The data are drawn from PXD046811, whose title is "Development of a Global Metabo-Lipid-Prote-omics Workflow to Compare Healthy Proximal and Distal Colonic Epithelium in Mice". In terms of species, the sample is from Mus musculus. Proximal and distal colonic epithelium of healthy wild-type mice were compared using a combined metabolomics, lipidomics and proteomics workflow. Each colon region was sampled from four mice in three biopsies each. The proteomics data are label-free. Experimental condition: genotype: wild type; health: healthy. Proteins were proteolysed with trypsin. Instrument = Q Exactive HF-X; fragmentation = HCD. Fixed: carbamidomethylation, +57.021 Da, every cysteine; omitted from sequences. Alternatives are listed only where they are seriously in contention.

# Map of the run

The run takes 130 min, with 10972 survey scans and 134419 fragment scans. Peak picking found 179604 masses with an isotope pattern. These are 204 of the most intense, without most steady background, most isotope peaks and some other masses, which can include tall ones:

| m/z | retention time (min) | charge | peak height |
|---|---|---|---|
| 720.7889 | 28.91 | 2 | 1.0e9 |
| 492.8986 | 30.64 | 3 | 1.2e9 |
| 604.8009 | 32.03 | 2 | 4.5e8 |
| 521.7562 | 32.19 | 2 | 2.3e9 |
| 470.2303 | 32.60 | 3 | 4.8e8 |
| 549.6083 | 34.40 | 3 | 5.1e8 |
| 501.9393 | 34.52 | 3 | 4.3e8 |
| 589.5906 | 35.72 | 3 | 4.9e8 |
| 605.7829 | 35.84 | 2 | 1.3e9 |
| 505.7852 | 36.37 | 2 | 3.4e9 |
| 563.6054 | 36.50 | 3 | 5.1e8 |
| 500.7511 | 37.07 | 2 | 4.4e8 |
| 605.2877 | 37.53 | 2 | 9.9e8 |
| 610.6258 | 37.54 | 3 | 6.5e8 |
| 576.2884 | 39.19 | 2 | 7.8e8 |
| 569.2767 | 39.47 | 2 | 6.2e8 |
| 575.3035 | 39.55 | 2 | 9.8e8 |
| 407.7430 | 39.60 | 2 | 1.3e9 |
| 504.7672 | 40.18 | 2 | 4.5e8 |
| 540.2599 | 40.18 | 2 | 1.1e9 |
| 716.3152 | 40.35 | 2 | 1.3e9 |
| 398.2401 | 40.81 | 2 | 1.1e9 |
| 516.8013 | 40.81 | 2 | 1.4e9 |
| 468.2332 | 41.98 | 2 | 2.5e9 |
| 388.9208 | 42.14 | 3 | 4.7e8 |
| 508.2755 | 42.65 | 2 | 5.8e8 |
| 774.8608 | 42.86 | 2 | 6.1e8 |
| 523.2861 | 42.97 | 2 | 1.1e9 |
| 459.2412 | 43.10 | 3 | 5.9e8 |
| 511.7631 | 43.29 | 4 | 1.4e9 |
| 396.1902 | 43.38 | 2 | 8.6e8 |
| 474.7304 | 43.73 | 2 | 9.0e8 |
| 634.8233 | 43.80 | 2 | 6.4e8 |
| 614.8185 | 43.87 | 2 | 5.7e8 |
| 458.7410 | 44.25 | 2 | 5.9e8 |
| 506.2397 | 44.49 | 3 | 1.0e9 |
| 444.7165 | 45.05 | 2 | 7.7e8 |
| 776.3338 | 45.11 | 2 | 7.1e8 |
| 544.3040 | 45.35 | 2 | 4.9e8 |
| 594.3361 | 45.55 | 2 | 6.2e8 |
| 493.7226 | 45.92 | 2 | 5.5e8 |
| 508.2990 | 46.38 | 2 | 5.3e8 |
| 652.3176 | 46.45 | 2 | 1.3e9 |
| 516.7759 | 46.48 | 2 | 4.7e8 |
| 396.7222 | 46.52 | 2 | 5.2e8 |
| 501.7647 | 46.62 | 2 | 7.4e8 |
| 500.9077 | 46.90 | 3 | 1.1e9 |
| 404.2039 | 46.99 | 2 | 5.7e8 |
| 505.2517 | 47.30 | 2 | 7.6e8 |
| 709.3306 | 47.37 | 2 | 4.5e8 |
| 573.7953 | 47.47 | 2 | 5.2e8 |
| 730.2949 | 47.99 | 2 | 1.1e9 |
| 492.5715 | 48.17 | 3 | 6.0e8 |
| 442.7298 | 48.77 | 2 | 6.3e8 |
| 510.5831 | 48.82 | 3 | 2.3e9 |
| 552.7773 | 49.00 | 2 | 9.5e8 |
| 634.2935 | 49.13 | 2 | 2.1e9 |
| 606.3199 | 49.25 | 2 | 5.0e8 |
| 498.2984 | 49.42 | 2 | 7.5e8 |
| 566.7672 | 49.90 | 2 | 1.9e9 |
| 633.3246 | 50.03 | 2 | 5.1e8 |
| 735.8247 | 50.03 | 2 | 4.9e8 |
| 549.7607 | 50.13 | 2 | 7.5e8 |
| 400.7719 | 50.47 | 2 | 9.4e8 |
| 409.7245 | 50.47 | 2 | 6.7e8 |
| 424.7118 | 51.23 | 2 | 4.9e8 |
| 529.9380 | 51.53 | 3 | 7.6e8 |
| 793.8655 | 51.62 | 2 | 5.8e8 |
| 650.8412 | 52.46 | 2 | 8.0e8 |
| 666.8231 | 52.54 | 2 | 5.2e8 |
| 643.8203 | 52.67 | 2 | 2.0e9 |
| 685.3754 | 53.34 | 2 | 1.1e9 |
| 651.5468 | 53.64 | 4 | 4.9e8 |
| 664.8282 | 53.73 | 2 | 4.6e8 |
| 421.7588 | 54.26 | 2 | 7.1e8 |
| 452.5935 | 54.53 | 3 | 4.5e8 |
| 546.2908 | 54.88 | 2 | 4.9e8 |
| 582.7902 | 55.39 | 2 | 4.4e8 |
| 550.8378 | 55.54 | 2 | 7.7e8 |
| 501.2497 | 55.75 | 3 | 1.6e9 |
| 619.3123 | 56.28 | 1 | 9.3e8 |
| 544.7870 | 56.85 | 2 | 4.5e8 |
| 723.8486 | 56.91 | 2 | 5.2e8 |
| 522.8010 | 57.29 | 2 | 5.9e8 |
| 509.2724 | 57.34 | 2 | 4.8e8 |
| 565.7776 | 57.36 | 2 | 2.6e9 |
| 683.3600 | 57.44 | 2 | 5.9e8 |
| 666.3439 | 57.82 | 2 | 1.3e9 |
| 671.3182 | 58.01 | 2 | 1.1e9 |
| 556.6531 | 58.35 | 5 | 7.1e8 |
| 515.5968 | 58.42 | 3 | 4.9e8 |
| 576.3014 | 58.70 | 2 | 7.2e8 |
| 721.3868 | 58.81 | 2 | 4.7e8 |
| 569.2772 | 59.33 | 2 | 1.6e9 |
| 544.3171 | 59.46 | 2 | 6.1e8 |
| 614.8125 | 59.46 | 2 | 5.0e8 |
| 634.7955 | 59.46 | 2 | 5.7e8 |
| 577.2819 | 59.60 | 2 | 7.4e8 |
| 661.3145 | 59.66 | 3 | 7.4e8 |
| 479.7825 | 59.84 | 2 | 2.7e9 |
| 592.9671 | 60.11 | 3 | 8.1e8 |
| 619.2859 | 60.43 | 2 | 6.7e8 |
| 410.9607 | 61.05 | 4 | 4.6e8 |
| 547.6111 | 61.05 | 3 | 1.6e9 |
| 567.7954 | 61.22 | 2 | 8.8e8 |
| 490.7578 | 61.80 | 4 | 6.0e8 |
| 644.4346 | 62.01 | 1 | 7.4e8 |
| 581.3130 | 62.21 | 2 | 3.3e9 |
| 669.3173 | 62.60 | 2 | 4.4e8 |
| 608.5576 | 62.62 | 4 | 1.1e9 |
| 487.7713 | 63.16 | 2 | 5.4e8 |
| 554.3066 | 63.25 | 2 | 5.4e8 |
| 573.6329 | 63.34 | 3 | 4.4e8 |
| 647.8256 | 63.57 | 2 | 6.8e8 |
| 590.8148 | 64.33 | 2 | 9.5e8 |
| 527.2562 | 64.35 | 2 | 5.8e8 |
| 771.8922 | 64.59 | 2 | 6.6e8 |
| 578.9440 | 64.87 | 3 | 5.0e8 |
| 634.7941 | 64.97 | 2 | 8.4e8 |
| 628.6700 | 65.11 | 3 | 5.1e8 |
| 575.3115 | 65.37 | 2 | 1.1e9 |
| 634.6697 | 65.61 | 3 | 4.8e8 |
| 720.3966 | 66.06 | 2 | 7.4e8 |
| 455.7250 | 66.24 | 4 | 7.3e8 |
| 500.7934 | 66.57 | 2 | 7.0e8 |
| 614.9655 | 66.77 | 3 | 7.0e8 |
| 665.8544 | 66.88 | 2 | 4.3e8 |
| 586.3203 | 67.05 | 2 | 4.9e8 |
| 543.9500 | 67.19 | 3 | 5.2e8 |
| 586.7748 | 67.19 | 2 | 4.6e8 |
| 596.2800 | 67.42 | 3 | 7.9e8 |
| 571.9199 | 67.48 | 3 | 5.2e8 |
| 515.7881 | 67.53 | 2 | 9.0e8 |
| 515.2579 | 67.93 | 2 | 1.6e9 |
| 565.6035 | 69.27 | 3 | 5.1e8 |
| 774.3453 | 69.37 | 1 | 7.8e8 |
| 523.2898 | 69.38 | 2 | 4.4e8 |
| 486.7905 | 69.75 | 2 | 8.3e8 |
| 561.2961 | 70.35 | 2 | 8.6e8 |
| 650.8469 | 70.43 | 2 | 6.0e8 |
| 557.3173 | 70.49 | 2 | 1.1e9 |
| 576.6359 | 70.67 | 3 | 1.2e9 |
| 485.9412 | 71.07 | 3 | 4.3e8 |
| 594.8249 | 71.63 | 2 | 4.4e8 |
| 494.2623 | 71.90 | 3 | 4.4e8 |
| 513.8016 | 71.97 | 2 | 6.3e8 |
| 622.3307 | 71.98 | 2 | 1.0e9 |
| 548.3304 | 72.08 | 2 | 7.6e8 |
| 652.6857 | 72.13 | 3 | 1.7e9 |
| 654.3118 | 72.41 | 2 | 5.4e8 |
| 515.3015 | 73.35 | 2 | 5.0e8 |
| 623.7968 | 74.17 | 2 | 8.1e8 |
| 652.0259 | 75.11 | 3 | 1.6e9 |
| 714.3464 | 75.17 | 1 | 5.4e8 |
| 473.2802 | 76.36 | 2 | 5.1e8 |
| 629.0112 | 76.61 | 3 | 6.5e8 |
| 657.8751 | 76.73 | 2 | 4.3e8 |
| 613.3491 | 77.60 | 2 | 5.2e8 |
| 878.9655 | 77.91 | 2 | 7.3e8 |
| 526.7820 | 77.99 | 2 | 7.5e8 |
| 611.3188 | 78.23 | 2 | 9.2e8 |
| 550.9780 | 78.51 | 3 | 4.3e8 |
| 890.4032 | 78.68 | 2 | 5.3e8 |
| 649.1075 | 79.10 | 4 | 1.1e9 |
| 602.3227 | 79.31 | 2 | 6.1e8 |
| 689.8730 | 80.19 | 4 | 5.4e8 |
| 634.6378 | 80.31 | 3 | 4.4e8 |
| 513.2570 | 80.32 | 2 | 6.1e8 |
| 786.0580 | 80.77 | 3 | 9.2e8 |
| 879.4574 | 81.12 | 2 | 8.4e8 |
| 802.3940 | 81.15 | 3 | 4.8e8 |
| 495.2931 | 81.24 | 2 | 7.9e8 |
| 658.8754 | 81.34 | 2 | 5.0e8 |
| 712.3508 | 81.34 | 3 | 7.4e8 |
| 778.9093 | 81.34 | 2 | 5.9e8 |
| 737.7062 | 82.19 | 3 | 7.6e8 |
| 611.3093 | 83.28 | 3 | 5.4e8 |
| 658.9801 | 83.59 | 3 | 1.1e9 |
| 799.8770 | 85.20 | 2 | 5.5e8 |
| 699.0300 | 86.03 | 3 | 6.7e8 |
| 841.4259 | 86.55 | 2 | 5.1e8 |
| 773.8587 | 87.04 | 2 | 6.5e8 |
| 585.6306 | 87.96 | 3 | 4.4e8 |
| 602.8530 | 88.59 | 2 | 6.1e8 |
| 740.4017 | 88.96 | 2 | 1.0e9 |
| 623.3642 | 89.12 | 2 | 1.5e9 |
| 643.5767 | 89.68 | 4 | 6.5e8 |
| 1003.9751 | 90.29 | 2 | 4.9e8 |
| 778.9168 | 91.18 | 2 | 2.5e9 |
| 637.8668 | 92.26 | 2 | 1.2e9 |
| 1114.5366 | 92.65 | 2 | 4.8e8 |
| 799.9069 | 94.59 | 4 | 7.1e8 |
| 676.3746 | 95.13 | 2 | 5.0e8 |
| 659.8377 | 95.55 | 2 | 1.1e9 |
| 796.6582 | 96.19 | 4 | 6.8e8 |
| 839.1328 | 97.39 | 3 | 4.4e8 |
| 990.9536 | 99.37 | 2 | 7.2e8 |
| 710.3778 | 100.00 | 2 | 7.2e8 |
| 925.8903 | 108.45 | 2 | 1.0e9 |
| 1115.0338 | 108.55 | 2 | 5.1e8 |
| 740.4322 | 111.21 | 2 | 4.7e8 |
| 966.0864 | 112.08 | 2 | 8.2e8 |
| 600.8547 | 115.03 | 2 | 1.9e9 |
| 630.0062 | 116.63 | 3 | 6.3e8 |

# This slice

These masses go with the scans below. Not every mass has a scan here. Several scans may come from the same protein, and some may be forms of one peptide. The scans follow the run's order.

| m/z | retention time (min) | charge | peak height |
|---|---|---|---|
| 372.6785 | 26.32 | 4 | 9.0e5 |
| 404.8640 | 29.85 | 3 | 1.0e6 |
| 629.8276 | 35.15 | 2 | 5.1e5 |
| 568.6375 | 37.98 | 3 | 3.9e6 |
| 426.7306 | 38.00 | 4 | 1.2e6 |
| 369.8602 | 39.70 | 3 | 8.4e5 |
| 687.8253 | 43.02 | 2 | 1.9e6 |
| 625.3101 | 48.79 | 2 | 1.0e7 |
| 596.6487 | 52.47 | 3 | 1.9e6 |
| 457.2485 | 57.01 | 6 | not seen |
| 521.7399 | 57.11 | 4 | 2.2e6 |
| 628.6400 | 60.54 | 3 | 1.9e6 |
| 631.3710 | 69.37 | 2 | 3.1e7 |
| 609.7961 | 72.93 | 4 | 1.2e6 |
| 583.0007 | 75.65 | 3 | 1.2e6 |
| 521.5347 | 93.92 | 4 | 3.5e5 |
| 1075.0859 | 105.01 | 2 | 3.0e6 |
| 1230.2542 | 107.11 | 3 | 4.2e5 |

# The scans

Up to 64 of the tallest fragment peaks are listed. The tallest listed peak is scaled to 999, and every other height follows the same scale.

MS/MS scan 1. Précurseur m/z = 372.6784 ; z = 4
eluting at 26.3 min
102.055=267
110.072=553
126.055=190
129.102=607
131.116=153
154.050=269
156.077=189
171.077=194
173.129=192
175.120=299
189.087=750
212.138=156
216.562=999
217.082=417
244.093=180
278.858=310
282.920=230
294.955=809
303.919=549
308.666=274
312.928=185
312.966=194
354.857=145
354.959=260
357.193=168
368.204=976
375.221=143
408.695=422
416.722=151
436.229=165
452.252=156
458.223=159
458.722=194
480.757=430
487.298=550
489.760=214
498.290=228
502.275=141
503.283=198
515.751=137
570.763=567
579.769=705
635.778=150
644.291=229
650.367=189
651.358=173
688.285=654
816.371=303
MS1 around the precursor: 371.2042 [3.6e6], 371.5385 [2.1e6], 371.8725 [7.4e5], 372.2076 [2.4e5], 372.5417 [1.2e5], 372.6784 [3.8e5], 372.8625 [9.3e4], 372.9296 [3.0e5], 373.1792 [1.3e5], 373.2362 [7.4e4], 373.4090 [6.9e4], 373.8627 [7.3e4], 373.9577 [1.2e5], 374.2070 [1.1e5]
Marked peaks: y1 +R 175.12; y5 688.29; y6 +K 816.37; y6^2+ 408.70; y7^2+ +V 458.22; y9^2+ +EN 579.77; y10^2+ +E 644.29; y9-H2O^2+ 570.76; y10-NH3^2+ 635.78; a2 173.13; immonium E 102.06; immonium H 110.07
Assignment: LSEENVKSECHR
Match confidence: 99%
Source protein: Transport and Golgi organization protein 1 homolog (Mia3, Q8BI84)

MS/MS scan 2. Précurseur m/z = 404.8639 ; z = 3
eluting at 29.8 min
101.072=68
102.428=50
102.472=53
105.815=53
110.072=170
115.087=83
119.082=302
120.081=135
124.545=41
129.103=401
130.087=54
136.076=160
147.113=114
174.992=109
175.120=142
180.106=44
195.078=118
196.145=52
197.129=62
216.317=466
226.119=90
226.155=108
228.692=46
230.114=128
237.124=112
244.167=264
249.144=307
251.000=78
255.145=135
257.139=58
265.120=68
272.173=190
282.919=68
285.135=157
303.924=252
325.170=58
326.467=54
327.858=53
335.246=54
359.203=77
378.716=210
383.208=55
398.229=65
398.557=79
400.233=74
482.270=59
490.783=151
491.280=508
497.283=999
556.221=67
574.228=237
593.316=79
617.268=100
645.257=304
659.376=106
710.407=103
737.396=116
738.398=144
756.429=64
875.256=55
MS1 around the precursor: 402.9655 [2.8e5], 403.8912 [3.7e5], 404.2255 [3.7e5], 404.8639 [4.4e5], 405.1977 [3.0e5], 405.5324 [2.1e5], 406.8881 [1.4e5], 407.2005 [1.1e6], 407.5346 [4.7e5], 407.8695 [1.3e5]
Marked peaks: y1 +R 175.12; y2 +P 272.17; y3 +Q 400.23; y4 +P 497.28; y4^2+ 249.14; b2 +HF 285.14; b5 +SSD 574.23; b6 +A 645.26; y2-NH3 255.15; y3-NH3 383.21; b5-H2O 556.22; a2 257.14; a6 617.27; immonium Q 101.07; immonium H 110.07; immonium F 120.08
Assignment: HFSSDAAPQPR
Match confidence: 99%
Source protein: E3 ubiquitin-protein ligase UBR4 (Ubr4, A2AN08)

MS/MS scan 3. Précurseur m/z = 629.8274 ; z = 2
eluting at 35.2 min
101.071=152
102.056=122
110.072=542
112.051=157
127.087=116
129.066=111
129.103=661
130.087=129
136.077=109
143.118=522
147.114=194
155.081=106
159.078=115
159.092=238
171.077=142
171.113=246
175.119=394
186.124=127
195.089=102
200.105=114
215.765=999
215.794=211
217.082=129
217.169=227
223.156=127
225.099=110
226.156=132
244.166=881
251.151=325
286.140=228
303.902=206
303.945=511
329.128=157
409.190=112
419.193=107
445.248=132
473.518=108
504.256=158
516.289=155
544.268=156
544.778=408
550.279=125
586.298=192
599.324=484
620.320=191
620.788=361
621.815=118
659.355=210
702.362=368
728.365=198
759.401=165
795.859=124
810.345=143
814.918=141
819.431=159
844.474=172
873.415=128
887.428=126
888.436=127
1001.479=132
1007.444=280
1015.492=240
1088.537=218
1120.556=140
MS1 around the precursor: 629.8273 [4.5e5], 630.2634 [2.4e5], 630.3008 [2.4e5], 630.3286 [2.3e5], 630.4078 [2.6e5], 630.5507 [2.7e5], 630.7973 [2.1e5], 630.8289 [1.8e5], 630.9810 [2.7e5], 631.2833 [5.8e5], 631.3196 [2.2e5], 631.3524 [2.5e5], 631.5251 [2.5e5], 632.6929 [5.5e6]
Marked peaks: y1 +K 147.11; y2 +P 244.17; y6 659.36; y8 +GK 844.47; y10 +DE 1088.54; y10^2+ 544.78; b2 +AV 171.11; b3 +D 286.14; b10 1015.49; y1-H2O 129.10; y1-NH3 130.09; y2-H2O 226.16; a2 143.12; immonium E 102.06
Assignment: AVDEGKVNMAPK
Match confidence: 99%
Source protein: Transport and Golgi organization protein 1 homolog (Mia3, Q8BI84)

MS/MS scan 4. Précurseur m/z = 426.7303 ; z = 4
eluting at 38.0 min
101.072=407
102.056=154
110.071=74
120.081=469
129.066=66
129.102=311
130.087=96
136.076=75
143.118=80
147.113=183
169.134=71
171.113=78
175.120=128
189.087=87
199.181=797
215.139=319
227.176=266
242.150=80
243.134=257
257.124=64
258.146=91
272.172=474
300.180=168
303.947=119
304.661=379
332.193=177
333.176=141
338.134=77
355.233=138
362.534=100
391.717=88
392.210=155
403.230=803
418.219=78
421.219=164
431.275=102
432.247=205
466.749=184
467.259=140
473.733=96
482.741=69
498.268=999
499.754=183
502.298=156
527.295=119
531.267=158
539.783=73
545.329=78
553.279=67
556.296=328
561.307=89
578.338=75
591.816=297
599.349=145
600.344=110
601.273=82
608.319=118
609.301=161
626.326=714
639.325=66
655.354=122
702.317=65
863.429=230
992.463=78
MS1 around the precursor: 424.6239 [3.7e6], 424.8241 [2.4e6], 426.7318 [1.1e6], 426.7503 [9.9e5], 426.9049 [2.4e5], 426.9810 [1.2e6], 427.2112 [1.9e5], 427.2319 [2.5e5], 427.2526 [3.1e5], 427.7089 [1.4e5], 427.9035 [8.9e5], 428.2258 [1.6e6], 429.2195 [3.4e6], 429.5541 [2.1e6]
Marked peaks: y1 +K 147.11; y3 +GQ 332.19; y4 +A 403.23; y5 +V 502.30; y6 +P 599.35; y6^2+ 300.18; y9^2+ +DAF 466.75; b2 +IE 243.13; b7^3+ 258.15; b10^2+ +DAF 553.28; y1-H2O 129.10; y1-NH3 130.09; a2 215.14; AGQ internal 257.12; immonium Q 101.07; immonium E 102.06; immonium F 120.08
Assignment: IESEKGKDAFPVAGQK
Match confidence: 90%
Source protein: UV excision repair protein RAD23 homolog B (Rad23b, P54728)
Looks chimeric with: ERWETFQKR, 3+, precursor 427.22. Ions: y1 175.12; y3 431.28; y4 578.34; b4 601.27; b5 702.32

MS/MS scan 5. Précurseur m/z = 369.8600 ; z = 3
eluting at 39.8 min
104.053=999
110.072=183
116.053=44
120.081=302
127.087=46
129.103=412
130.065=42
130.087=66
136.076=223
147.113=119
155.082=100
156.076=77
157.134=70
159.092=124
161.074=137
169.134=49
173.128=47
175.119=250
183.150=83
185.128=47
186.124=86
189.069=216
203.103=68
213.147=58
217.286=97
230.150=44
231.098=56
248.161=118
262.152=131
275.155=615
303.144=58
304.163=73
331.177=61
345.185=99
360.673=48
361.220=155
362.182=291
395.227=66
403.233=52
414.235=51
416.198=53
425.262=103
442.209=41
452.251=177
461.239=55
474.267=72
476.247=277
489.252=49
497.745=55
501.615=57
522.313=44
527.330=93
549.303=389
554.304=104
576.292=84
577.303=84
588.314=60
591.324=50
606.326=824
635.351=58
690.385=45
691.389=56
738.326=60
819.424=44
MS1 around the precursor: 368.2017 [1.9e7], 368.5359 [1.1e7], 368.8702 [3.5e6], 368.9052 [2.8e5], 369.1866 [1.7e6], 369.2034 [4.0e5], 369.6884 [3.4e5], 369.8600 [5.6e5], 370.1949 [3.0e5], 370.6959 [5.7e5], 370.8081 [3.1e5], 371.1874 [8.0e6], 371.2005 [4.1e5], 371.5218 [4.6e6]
Marked peaks: y1 +R 175.12; y2 +S 262.15; y3 +V 361.22; y4 +D 476.25; y6 +MM 738.33; y8^2+ +KQ 497.75; immonium M 104.05
Assignment: IKQMMDVSR
Match confidence: 99%
Source protein: Transport and Golgi organization protein 1 homolog (Mia3, Q8BI84)

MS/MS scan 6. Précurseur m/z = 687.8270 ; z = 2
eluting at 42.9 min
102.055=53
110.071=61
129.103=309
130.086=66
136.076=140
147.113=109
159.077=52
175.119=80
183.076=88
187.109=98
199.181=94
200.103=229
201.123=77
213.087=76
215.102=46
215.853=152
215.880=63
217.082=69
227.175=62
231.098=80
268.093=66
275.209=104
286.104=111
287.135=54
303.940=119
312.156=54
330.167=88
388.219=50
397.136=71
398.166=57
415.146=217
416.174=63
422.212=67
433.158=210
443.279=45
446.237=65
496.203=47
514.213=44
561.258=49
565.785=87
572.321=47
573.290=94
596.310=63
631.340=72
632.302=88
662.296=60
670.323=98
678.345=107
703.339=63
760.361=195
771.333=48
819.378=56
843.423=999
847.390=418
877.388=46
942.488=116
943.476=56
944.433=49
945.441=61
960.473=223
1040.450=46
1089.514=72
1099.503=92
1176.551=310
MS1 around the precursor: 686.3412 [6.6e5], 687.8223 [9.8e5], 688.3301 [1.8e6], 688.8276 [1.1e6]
Marked peaks: y1 +K 147.11; y4 +SGP 388.22; y7 +GSV 631.34; y9 +PD 843.42; y9^2+ 422.21; y10 +V 942.49; b4 433.16; y1-H2O 129.10; y1-NH3 130.09; b3-H2O 286.10; b4-H2O 415.15; b5-H2O 514.21; VPD internal 312.16; TEV internal 330.17; immonium E 102.06
Assignment: DSTEVPDGSVSGPK
Match confidence: 90%
Source protein: Transport and Golgi organization protein 1 homolog (Mia3, Q8BI84)
Looks chimeric with: AQSELSGAADEAAR, 2+, precursor 688.33. Ions: y1 175.12; b2 200.10; b3 287.14; y4 446.24; y6 632.30; y7 703.34; y8 760.36; y9 847.39; y10 960.47; y11 1089.51; y12 1176.55

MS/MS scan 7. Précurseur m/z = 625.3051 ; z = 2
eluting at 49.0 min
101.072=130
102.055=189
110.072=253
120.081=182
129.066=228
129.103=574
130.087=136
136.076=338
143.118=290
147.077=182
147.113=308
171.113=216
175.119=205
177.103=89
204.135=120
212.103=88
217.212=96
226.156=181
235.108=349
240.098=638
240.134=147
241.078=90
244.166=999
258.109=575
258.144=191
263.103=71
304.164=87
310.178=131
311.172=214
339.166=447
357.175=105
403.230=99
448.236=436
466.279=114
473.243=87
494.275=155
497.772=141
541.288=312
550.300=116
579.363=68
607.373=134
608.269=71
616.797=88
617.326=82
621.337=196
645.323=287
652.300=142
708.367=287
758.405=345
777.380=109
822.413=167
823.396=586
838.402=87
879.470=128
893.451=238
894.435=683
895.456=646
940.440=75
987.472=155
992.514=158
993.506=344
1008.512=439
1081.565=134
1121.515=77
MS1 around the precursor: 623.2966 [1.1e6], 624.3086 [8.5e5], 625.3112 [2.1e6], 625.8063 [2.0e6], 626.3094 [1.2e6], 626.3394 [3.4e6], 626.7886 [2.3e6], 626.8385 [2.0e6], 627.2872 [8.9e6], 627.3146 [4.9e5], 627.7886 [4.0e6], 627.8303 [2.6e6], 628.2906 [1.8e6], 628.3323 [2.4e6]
Marked peaks: y1 +K 147.11; y2 +Y 310.18; y3 +Y 473.24; y9 1121.52; b7 777.38; b8 +Y 940.44; y1-H2O 129.10; y1-NH3 130.09; parent-NH3^2+ 616.80; immonium Y 136.08
Assignment: KGDDVYVYYK
Match confidence: 90%
Source protein: Transport and Golgi organization protein 1 homolog (Mia3, Q8BI84)

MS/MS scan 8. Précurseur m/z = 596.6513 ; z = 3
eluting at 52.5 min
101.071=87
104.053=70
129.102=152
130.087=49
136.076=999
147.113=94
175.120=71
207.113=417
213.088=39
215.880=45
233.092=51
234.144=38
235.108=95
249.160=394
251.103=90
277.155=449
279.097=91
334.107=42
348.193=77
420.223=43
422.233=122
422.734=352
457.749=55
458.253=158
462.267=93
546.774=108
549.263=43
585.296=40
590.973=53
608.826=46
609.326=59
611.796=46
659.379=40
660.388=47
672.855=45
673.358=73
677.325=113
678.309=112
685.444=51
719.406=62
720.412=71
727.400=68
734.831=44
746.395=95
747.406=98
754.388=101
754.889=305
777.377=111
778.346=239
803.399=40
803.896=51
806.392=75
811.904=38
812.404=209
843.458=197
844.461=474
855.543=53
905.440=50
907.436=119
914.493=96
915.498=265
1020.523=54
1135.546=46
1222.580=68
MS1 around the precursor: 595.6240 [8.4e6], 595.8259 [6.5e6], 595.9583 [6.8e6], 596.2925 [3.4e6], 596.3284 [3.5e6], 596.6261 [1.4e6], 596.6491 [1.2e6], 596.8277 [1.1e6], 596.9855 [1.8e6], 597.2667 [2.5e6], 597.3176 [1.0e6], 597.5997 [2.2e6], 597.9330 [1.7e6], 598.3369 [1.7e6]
Marked peaks: y1 +K 147.11; y2 +S 234.14; y3 +W 420.22; y4 +E 549.26; y5 +E 678.31; y6 +V 777.38; y7 +Q 905.44; b2^2+ +KK 129.10; y1-NH3 130.09; b13-H2O^2+ 812.40; parent-NH3^3+ 590.97; immonium Q 101.07
Assignment: KKEQLQQQVEEWSK
Match confidence: 90%
Source protein: Transport and Golgi organization protein 1 homolog (Mia3, Q8BI84)
Looks chimeric with: AYSDMSDLTEEESGKK, 3+, precursor 597.26. Ions: b2 235.11; y7 806.39; y8 907.44; y9 1020.52; y10 1135.55; y11 1222.58

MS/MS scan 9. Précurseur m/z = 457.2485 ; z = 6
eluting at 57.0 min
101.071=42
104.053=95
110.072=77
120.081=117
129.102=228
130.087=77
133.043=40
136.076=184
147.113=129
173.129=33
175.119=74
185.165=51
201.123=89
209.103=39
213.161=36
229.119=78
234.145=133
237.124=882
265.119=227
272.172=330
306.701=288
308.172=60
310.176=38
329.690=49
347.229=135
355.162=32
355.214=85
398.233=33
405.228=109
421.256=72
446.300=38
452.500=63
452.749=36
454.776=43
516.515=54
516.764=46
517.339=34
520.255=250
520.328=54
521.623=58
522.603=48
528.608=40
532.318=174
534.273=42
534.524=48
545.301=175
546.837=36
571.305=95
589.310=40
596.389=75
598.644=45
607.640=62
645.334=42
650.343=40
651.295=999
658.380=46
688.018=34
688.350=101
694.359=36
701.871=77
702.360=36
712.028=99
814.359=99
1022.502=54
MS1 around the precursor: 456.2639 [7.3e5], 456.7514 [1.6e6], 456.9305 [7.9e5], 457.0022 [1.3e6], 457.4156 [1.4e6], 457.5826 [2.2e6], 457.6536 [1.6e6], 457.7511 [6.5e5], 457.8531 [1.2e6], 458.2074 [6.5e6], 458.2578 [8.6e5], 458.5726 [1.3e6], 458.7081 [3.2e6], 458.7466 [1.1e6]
Marked peaks: y1 +K 147.11; y2 +S 234.15; y3 +L 347.23; y4 +V 446.30; y5 +A 517.34; y1-H2O 129.10; y1-NH3 130.09; b5-NH3 520.26; a1 101.07; immonium H 110.07; immonium C(cam) 133.04
Assignment: QGTHITVVAHSRPVGHCLEAAAVLSK
Match confidence: 60%
Not ruled out: something else [40%]
Source protein: Pyruvate dehydrogenase E1 component subunit beta, mitochondrial (Pdhb, Q9D051), if the peptide is right

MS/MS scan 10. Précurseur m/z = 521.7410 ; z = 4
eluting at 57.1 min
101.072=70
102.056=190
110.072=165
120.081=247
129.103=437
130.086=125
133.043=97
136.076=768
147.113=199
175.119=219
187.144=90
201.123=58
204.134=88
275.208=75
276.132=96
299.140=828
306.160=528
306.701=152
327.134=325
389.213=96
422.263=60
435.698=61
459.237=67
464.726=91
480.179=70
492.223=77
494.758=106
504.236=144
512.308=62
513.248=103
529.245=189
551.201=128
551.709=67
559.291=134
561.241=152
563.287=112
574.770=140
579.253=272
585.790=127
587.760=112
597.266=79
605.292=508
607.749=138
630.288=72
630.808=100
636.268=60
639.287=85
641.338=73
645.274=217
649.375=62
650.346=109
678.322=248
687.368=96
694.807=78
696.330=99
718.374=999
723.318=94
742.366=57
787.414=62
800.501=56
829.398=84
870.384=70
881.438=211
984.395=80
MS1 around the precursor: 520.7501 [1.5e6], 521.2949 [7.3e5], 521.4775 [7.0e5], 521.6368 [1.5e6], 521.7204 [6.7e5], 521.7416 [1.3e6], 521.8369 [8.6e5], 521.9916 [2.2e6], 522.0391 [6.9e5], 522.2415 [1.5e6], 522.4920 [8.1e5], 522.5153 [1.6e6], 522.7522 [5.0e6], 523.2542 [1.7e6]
Marked peaks: y1 +R 175.12; y2 +M 306.16; y4 +AD 492.22; y6 +HL 742.37; y7 +S 829.40; y10^2+ +SEE 587.76; y11^2+ +D 645.27; y12^2+ +V 694.81; b6 597.27; b7 +V 696.33; y11-H2O^2+ 636.27; b5-H2O 480.18; b6-H2O 579.25; b7-H2O 678.32; a1 102.06; immonium H 110.07
Assignment: ESGHSVVVDSEESHLADMR
Match confidence: 99%
Source protein: Transport and Golgi organization protein 1 homolog (Mia3, Q8BI84)

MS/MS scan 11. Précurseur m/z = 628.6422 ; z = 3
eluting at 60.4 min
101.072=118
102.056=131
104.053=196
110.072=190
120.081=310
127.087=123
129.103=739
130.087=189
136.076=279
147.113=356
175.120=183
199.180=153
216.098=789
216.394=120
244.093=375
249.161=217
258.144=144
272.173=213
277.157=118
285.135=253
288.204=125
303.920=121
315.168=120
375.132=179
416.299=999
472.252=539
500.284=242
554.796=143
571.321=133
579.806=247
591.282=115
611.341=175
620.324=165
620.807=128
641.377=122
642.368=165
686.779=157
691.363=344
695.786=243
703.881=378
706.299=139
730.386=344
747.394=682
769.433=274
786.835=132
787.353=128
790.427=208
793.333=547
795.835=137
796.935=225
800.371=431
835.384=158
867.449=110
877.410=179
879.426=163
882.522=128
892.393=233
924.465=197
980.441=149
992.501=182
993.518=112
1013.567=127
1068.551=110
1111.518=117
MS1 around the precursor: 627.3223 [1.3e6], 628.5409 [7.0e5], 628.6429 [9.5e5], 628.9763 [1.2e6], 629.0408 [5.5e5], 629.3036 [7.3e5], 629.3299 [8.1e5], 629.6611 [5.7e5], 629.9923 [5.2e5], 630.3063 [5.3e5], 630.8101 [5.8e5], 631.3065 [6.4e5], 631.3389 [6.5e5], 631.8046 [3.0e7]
Marked peaks: y1 +R 175.12; y5 591.28; y6 +D 706.30; y7 +S 793.33; y8 +V 892.39; b9 879.43; b10 +L 992.50; immonium E 102.06; immonium F 120.08
Assignment: TKFGSTADALVSDDEATR
Match confidence: 90%
Source protein: Transport and Golgi organization protein 1 homolog (Mia3, Q8BI84)

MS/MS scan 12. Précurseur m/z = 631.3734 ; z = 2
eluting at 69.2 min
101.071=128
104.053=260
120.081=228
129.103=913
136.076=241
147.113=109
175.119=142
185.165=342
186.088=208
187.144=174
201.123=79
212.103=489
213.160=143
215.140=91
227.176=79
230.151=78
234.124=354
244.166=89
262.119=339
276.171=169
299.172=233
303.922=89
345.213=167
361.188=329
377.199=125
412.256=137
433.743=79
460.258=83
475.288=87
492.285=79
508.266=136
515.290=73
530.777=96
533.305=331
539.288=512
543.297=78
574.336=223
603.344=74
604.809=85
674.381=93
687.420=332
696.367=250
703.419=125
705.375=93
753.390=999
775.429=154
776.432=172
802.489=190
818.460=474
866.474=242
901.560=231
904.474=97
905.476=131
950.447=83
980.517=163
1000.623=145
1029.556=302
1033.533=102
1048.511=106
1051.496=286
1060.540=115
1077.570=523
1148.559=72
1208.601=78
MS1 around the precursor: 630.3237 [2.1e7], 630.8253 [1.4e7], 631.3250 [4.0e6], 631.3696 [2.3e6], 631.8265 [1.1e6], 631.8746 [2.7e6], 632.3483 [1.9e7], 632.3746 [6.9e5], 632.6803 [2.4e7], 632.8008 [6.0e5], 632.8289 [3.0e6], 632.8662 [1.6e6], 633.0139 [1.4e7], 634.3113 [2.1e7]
Marked peaks: y1 +K 147.11; y2 +P 244.17; y6 703.42; y7 +V 802.49; y8 +V 901.56; y9 +V 1000.62; b2 +NF 262.12; b3 +V 361.19; b4 +V 460.26; y1-H2O 129.10; a2 234.12; immonium M 104.05; immonium F 120.08
Assignment: NFVVVMVTKPK
Match confidence: 98%
Source protein: UV excision repair protein RAD23 homolog B (Rad23b, P54728)
Looks chimeric with: FKGQILMPNIGYGSNKK, 3+, precursor 632.35. Ions: b2 276.17; y5 533.31; b5 574.34; b6 687.42; y6 696.37; y7 753.39; b7 818.46; y8 866.47; y9 980.52; b9 1029.56; y10 1077.57

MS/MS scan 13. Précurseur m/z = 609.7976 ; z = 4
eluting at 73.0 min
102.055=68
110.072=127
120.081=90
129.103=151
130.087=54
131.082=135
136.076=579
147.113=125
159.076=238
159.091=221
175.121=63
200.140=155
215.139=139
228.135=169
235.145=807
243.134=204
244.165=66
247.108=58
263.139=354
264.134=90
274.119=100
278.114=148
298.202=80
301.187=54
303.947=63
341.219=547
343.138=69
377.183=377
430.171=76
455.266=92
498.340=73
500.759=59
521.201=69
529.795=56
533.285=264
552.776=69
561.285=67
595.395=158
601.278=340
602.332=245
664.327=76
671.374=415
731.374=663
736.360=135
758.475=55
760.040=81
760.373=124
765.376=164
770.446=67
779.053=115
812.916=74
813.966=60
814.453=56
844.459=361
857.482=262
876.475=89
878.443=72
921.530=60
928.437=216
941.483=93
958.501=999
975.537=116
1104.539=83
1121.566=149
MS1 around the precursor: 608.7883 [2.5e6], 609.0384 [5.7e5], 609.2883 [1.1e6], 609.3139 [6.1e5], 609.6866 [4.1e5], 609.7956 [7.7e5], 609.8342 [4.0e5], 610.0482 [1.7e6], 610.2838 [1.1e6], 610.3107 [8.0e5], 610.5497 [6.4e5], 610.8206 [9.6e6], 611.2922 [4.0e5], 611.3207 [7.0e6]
Marked peaks: y1 +R 175.12; y4 +PLL 498.34; y5 +P 595.40; y5^2+ 298.20; y7 +YY 921.53; y8^2+ +H 529.80; y17^3+ 736.36; y18^3+ +A 760.04; y19^3+ +G 779.05; b2 +TG 159.08; a2 131.08; immonium H 110.07; immonium Y 136.08; immonium W 159.09; y18^3+ 13C 760.37
Assignment: TGATCDHWQLHAHYYPPLLR
Match confidence: 90%
Source protein: Galactose-1-phosphate uridylyltransferase (Galt, Q03249)

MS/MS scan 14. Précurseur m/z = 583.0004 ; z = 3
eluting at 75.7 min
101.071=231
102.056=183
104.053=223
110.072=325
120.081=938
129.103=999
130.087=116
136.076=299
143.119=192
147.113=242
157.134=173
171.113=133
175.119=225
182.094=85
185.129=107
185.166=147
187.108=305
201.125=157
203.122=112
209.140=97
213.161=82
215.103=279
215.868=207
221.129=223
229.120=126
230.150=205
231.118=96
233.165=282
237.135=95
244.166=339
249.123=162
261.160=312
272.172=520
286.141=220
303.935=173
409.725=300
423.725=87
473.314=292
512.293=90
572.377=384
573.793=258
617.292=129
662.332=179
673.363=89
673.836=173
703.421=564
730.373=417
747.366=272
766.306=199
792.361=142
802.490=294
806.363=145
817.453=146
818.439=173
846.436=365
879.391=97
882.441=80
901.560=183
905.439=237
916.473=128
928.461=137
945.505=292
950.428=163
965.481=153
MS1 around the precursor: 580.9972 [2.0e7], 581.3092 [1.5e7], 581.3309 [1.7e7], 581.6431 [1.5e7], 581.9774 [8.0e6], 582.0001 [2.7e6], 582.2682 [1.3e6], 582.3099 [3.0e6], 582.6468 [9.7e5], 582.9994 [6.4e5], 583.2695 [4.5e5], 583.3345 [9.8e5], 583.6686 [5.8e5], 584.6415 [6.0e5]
Compared with scan 12, the neutral mass is about 485.25 Da heavier. Recurring here: scan 12's y1, y2, y6, y7 and y8. Moved by the same mass: scan 12's b2 to 747.37 (b6 here), b3 to 846.44 (b7 here), b4 to 945.51 (b8 here).
Marked peaks: y1 +K 147.11; y2 +P 244.17; y4 +TK 473.31; y5 +V 572.38; y6 +M 703.42; y7 +V 802.49; y8 +V 901.56; y14^2+ 817.45; b2 +ID 229.12; b6 747.37; b7 +V 846.44; b7^2+ 423.73; b8 +V 945.51; y1-H2O 129.10; y1-NH3 130.09; a2 201.13; a7 818.44; immonium E 102.06; immonium M 104.05; immonium F 120.08
Assignment: IDEKNFVVVMVTKPK
Match confidence: 99%
Source protein: UV excision repair protein RAD23 homolog B (Rad23b, P54728)

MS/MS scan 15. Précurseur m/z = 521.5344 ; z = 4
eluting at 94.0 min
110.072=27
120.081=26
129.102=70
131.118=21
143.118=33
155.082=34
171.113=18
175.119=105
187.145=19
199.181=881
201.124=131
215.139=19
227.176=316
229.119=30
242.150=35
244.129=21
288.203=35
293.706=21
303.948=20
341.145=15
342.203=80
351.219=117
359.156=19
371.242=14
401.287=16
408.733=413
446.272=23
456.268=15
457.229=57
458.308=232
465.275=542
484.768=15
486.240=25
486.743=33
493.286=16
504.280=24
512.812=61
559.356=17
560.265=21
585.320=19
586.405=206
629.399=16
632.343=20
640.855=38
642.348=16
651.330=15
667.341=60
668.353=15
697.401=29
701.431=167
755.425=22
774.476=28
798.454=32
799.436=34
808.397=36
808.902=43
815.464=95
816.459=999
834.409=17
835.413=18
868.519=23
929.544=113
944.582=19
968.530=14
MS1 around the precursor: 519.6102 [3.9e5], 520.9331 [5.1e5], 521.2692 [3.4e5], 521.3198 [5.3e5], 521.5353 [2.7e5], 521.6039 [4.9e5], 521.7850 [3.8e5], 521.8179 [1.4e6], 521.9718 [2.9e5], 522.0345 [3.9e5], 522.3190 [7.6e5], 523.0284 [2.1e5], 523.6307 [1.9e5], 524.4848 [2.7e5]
Marked peaks: y1 +R 175.12; y3 +PV 371.24; y11^2+ 651.33; y14^2+ +SNL 808.40; b2 +LQ 242.15; b8 929.54; y6-NH3 697.40; immonium H 110.07; immonium F 120.08; y14^2+ 13C 808.90
Assignment: LQLLSNLFHGMDKNTPVR
Match confidence: 90%
Source protein: Eukaryotic translation initiation factor 3 subunit M (Eif3m, Q99JX4)

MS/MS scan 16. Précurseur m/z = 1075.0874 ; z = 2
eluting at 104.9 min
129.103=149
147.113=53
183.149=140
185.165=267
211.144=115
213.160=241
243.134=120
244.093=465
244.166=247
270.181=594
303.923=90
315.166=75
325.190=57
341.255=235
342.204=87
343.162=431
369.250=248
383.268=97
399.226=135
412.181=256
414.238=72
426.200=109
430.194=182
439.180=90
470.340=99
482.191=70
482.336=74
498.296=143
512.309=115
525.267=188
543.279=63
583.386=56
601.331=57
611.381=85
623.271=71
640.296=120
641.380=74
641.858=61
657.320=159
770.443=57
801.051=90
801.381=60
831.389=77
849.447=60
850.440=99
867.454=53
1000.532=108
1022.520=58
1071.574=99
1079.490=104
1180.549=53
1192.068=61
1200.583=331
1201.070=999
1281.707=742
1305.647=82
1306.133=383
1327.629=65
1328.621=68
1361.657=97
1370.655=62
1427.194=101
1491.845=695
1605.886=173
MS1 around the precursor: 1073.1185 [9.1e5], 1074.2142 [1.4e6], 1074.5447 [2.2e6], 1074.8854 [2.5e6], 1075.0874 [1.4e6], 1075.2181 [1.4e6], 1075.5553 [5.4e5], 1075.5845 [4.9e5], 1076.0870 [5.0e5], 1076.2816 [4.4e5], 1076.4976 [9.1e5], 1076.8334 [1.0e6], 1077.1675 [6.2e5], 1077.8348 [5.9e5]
Marked peaks: none made
Assignment: not identified
Part of the spectrum fits: NEVSLNPLPLATEEGNPLLK, 2+, precursor 1074.59. Ions: y1 147.11; b2 244.09; b3 343.16; b4 430.19; b5 543.28; b6 657.32; y7 770.44; b8 867.45; y9 1000.53; y10 1071.57; y12 1281.71; y14 1491.85; y15 1605.89

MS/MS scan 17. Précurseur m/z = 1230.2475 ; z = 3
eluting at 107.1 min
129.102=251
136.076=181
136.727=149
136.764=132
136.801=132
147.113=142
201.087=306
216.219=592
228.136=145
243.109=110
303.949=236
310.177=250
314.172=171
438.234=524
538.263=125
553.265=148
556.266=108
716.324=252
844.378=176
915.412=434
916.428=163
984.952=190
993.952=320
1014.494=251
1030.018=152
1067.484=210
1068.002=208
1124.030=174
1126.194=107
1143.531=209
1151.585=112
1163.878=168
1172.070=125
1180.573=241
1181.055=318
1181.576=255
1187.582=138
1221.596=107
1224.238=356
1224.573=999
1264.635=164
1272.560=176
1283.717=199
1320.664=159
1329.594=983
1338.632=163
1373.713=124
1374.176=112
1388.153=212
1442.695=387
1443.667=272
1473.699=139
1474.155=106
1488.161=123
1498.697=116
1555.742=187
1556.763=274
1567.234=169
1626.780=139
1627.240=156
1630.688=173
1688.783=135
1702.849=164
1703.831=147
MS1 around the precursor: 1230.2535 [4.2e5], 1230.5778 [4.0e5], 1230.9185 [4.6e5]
Marked peaks: y1 +K 147.11; y2 +Y 310.18; y4 +GA 438.23; y5 +D 553.27; y6 +Y 716.32; y7 +Q 844.38; y8 +A 915.41; y9 +V 1014.49; y10 +E 1143.53; y11 +E 1272.56; y12 +G 1329.59; y13 +L 1442.70; y14 +L 1555.74; y15 +F 1702.85; y18^2+ +EKV 1030.02; y27^2+ 1567.23; b2 +EA 201.09; b3 +I 314.17; b5 +NQ 556.27; b14 1630.69; b17^2+ +EKV 993.95; b18^2+ +F 1067.48; b19^2+ +L 1124.03; b20^2+ +L 1180.57; y1-H2O 129.10; y21-NH3^2+ 1221.60; b5-H2O 538.26; b17-H2O^2+ 984.95; b20-NH3^2+ 1172.07; parent-H2O^3+ 1224.24; parent-NH3^3+ 1224.57; IN internal 228.14; NQ internal 243.11; immonium Y 136.08
Assignment: EAINQGMDEELERDEKVFLLGEEVAQYDGAYK
Match confidence: 99%
Source protein: Pyruvate dehydrogenase E1 component subunit beta, mitochondrial (Pdhb, Q9D051)

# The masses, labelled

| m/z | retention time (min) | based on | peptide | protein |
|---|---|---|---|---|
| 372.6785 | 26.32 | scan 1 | LSEENVKSECHR | Mia3 |
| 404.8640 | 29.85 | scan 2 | HFSSDAAPQPR | Ubr4 |
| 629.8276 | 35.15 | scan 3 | AVDEGKVNMAPK | Mia3 |
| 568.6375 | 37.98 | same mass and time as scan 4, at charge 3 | IESEKGKDAFPVAGQK | Rad23b |
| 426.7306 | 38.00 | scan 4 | IESEKGKDAFPVAGQK | Rad23b |
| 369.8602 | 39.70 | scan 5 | IKQMMDVSR | Mia3 |
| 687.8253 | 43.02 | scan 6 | DSTEVPDGSVSGPK | Mia3 |
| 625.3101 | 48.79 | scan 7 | KGDDVYVYYK | Mia3 |
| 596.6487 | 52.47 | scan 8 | KKEQLQQQVEEWSK | Mia3 |
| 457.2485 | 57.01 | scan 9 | QGTHITVVAHSRPVGHCLEAAAVLSK (uncertain) | Pdhb, if the peptide is right |
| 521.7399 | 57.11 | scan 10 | ESGHSVVVDSEESHLADMR | Mia3 |
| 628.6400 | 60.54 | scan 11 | TKFGSTADALVSDDEATR | Mia3 |
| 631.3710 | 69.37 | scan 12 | NFVVVMVTKPK | Rad23b |
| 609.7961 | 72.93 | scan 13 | TGATCDHWQLHAHYYPPLLR | Galt |
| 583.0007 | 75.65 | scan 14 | IDEKNFVVVMVTKPK | Rad23b |
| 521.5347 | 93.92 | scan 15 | LQLLSNLFHGMDKNTPVR | Eif3m |
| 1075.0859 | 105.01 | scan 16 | unknown | - |
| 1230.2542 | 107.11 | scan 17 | EAINQGMDEELERDEKVFLLGEEVAQYDGAYK | Pdhb |

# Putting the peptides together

- Scans 1, 3, 5, 6, 7, 8, 10 and 11: 8 peptides of Transport and Golgi organization protein 1 homolog (Mia3, Q8BI84). These scans cover residues 68-77, 279-296, 576-589, 781-799, 1364-1375, 1386-1399, 1478-1486 and 1774-1785 of its 1930 residues.
- Scans 4, 12 and 14: 3 peptides of UV excision repair protein RAD23 homolog B (Rad23b, P54728). These scans cover residues 30-45 and 64-78 of its 416 residues.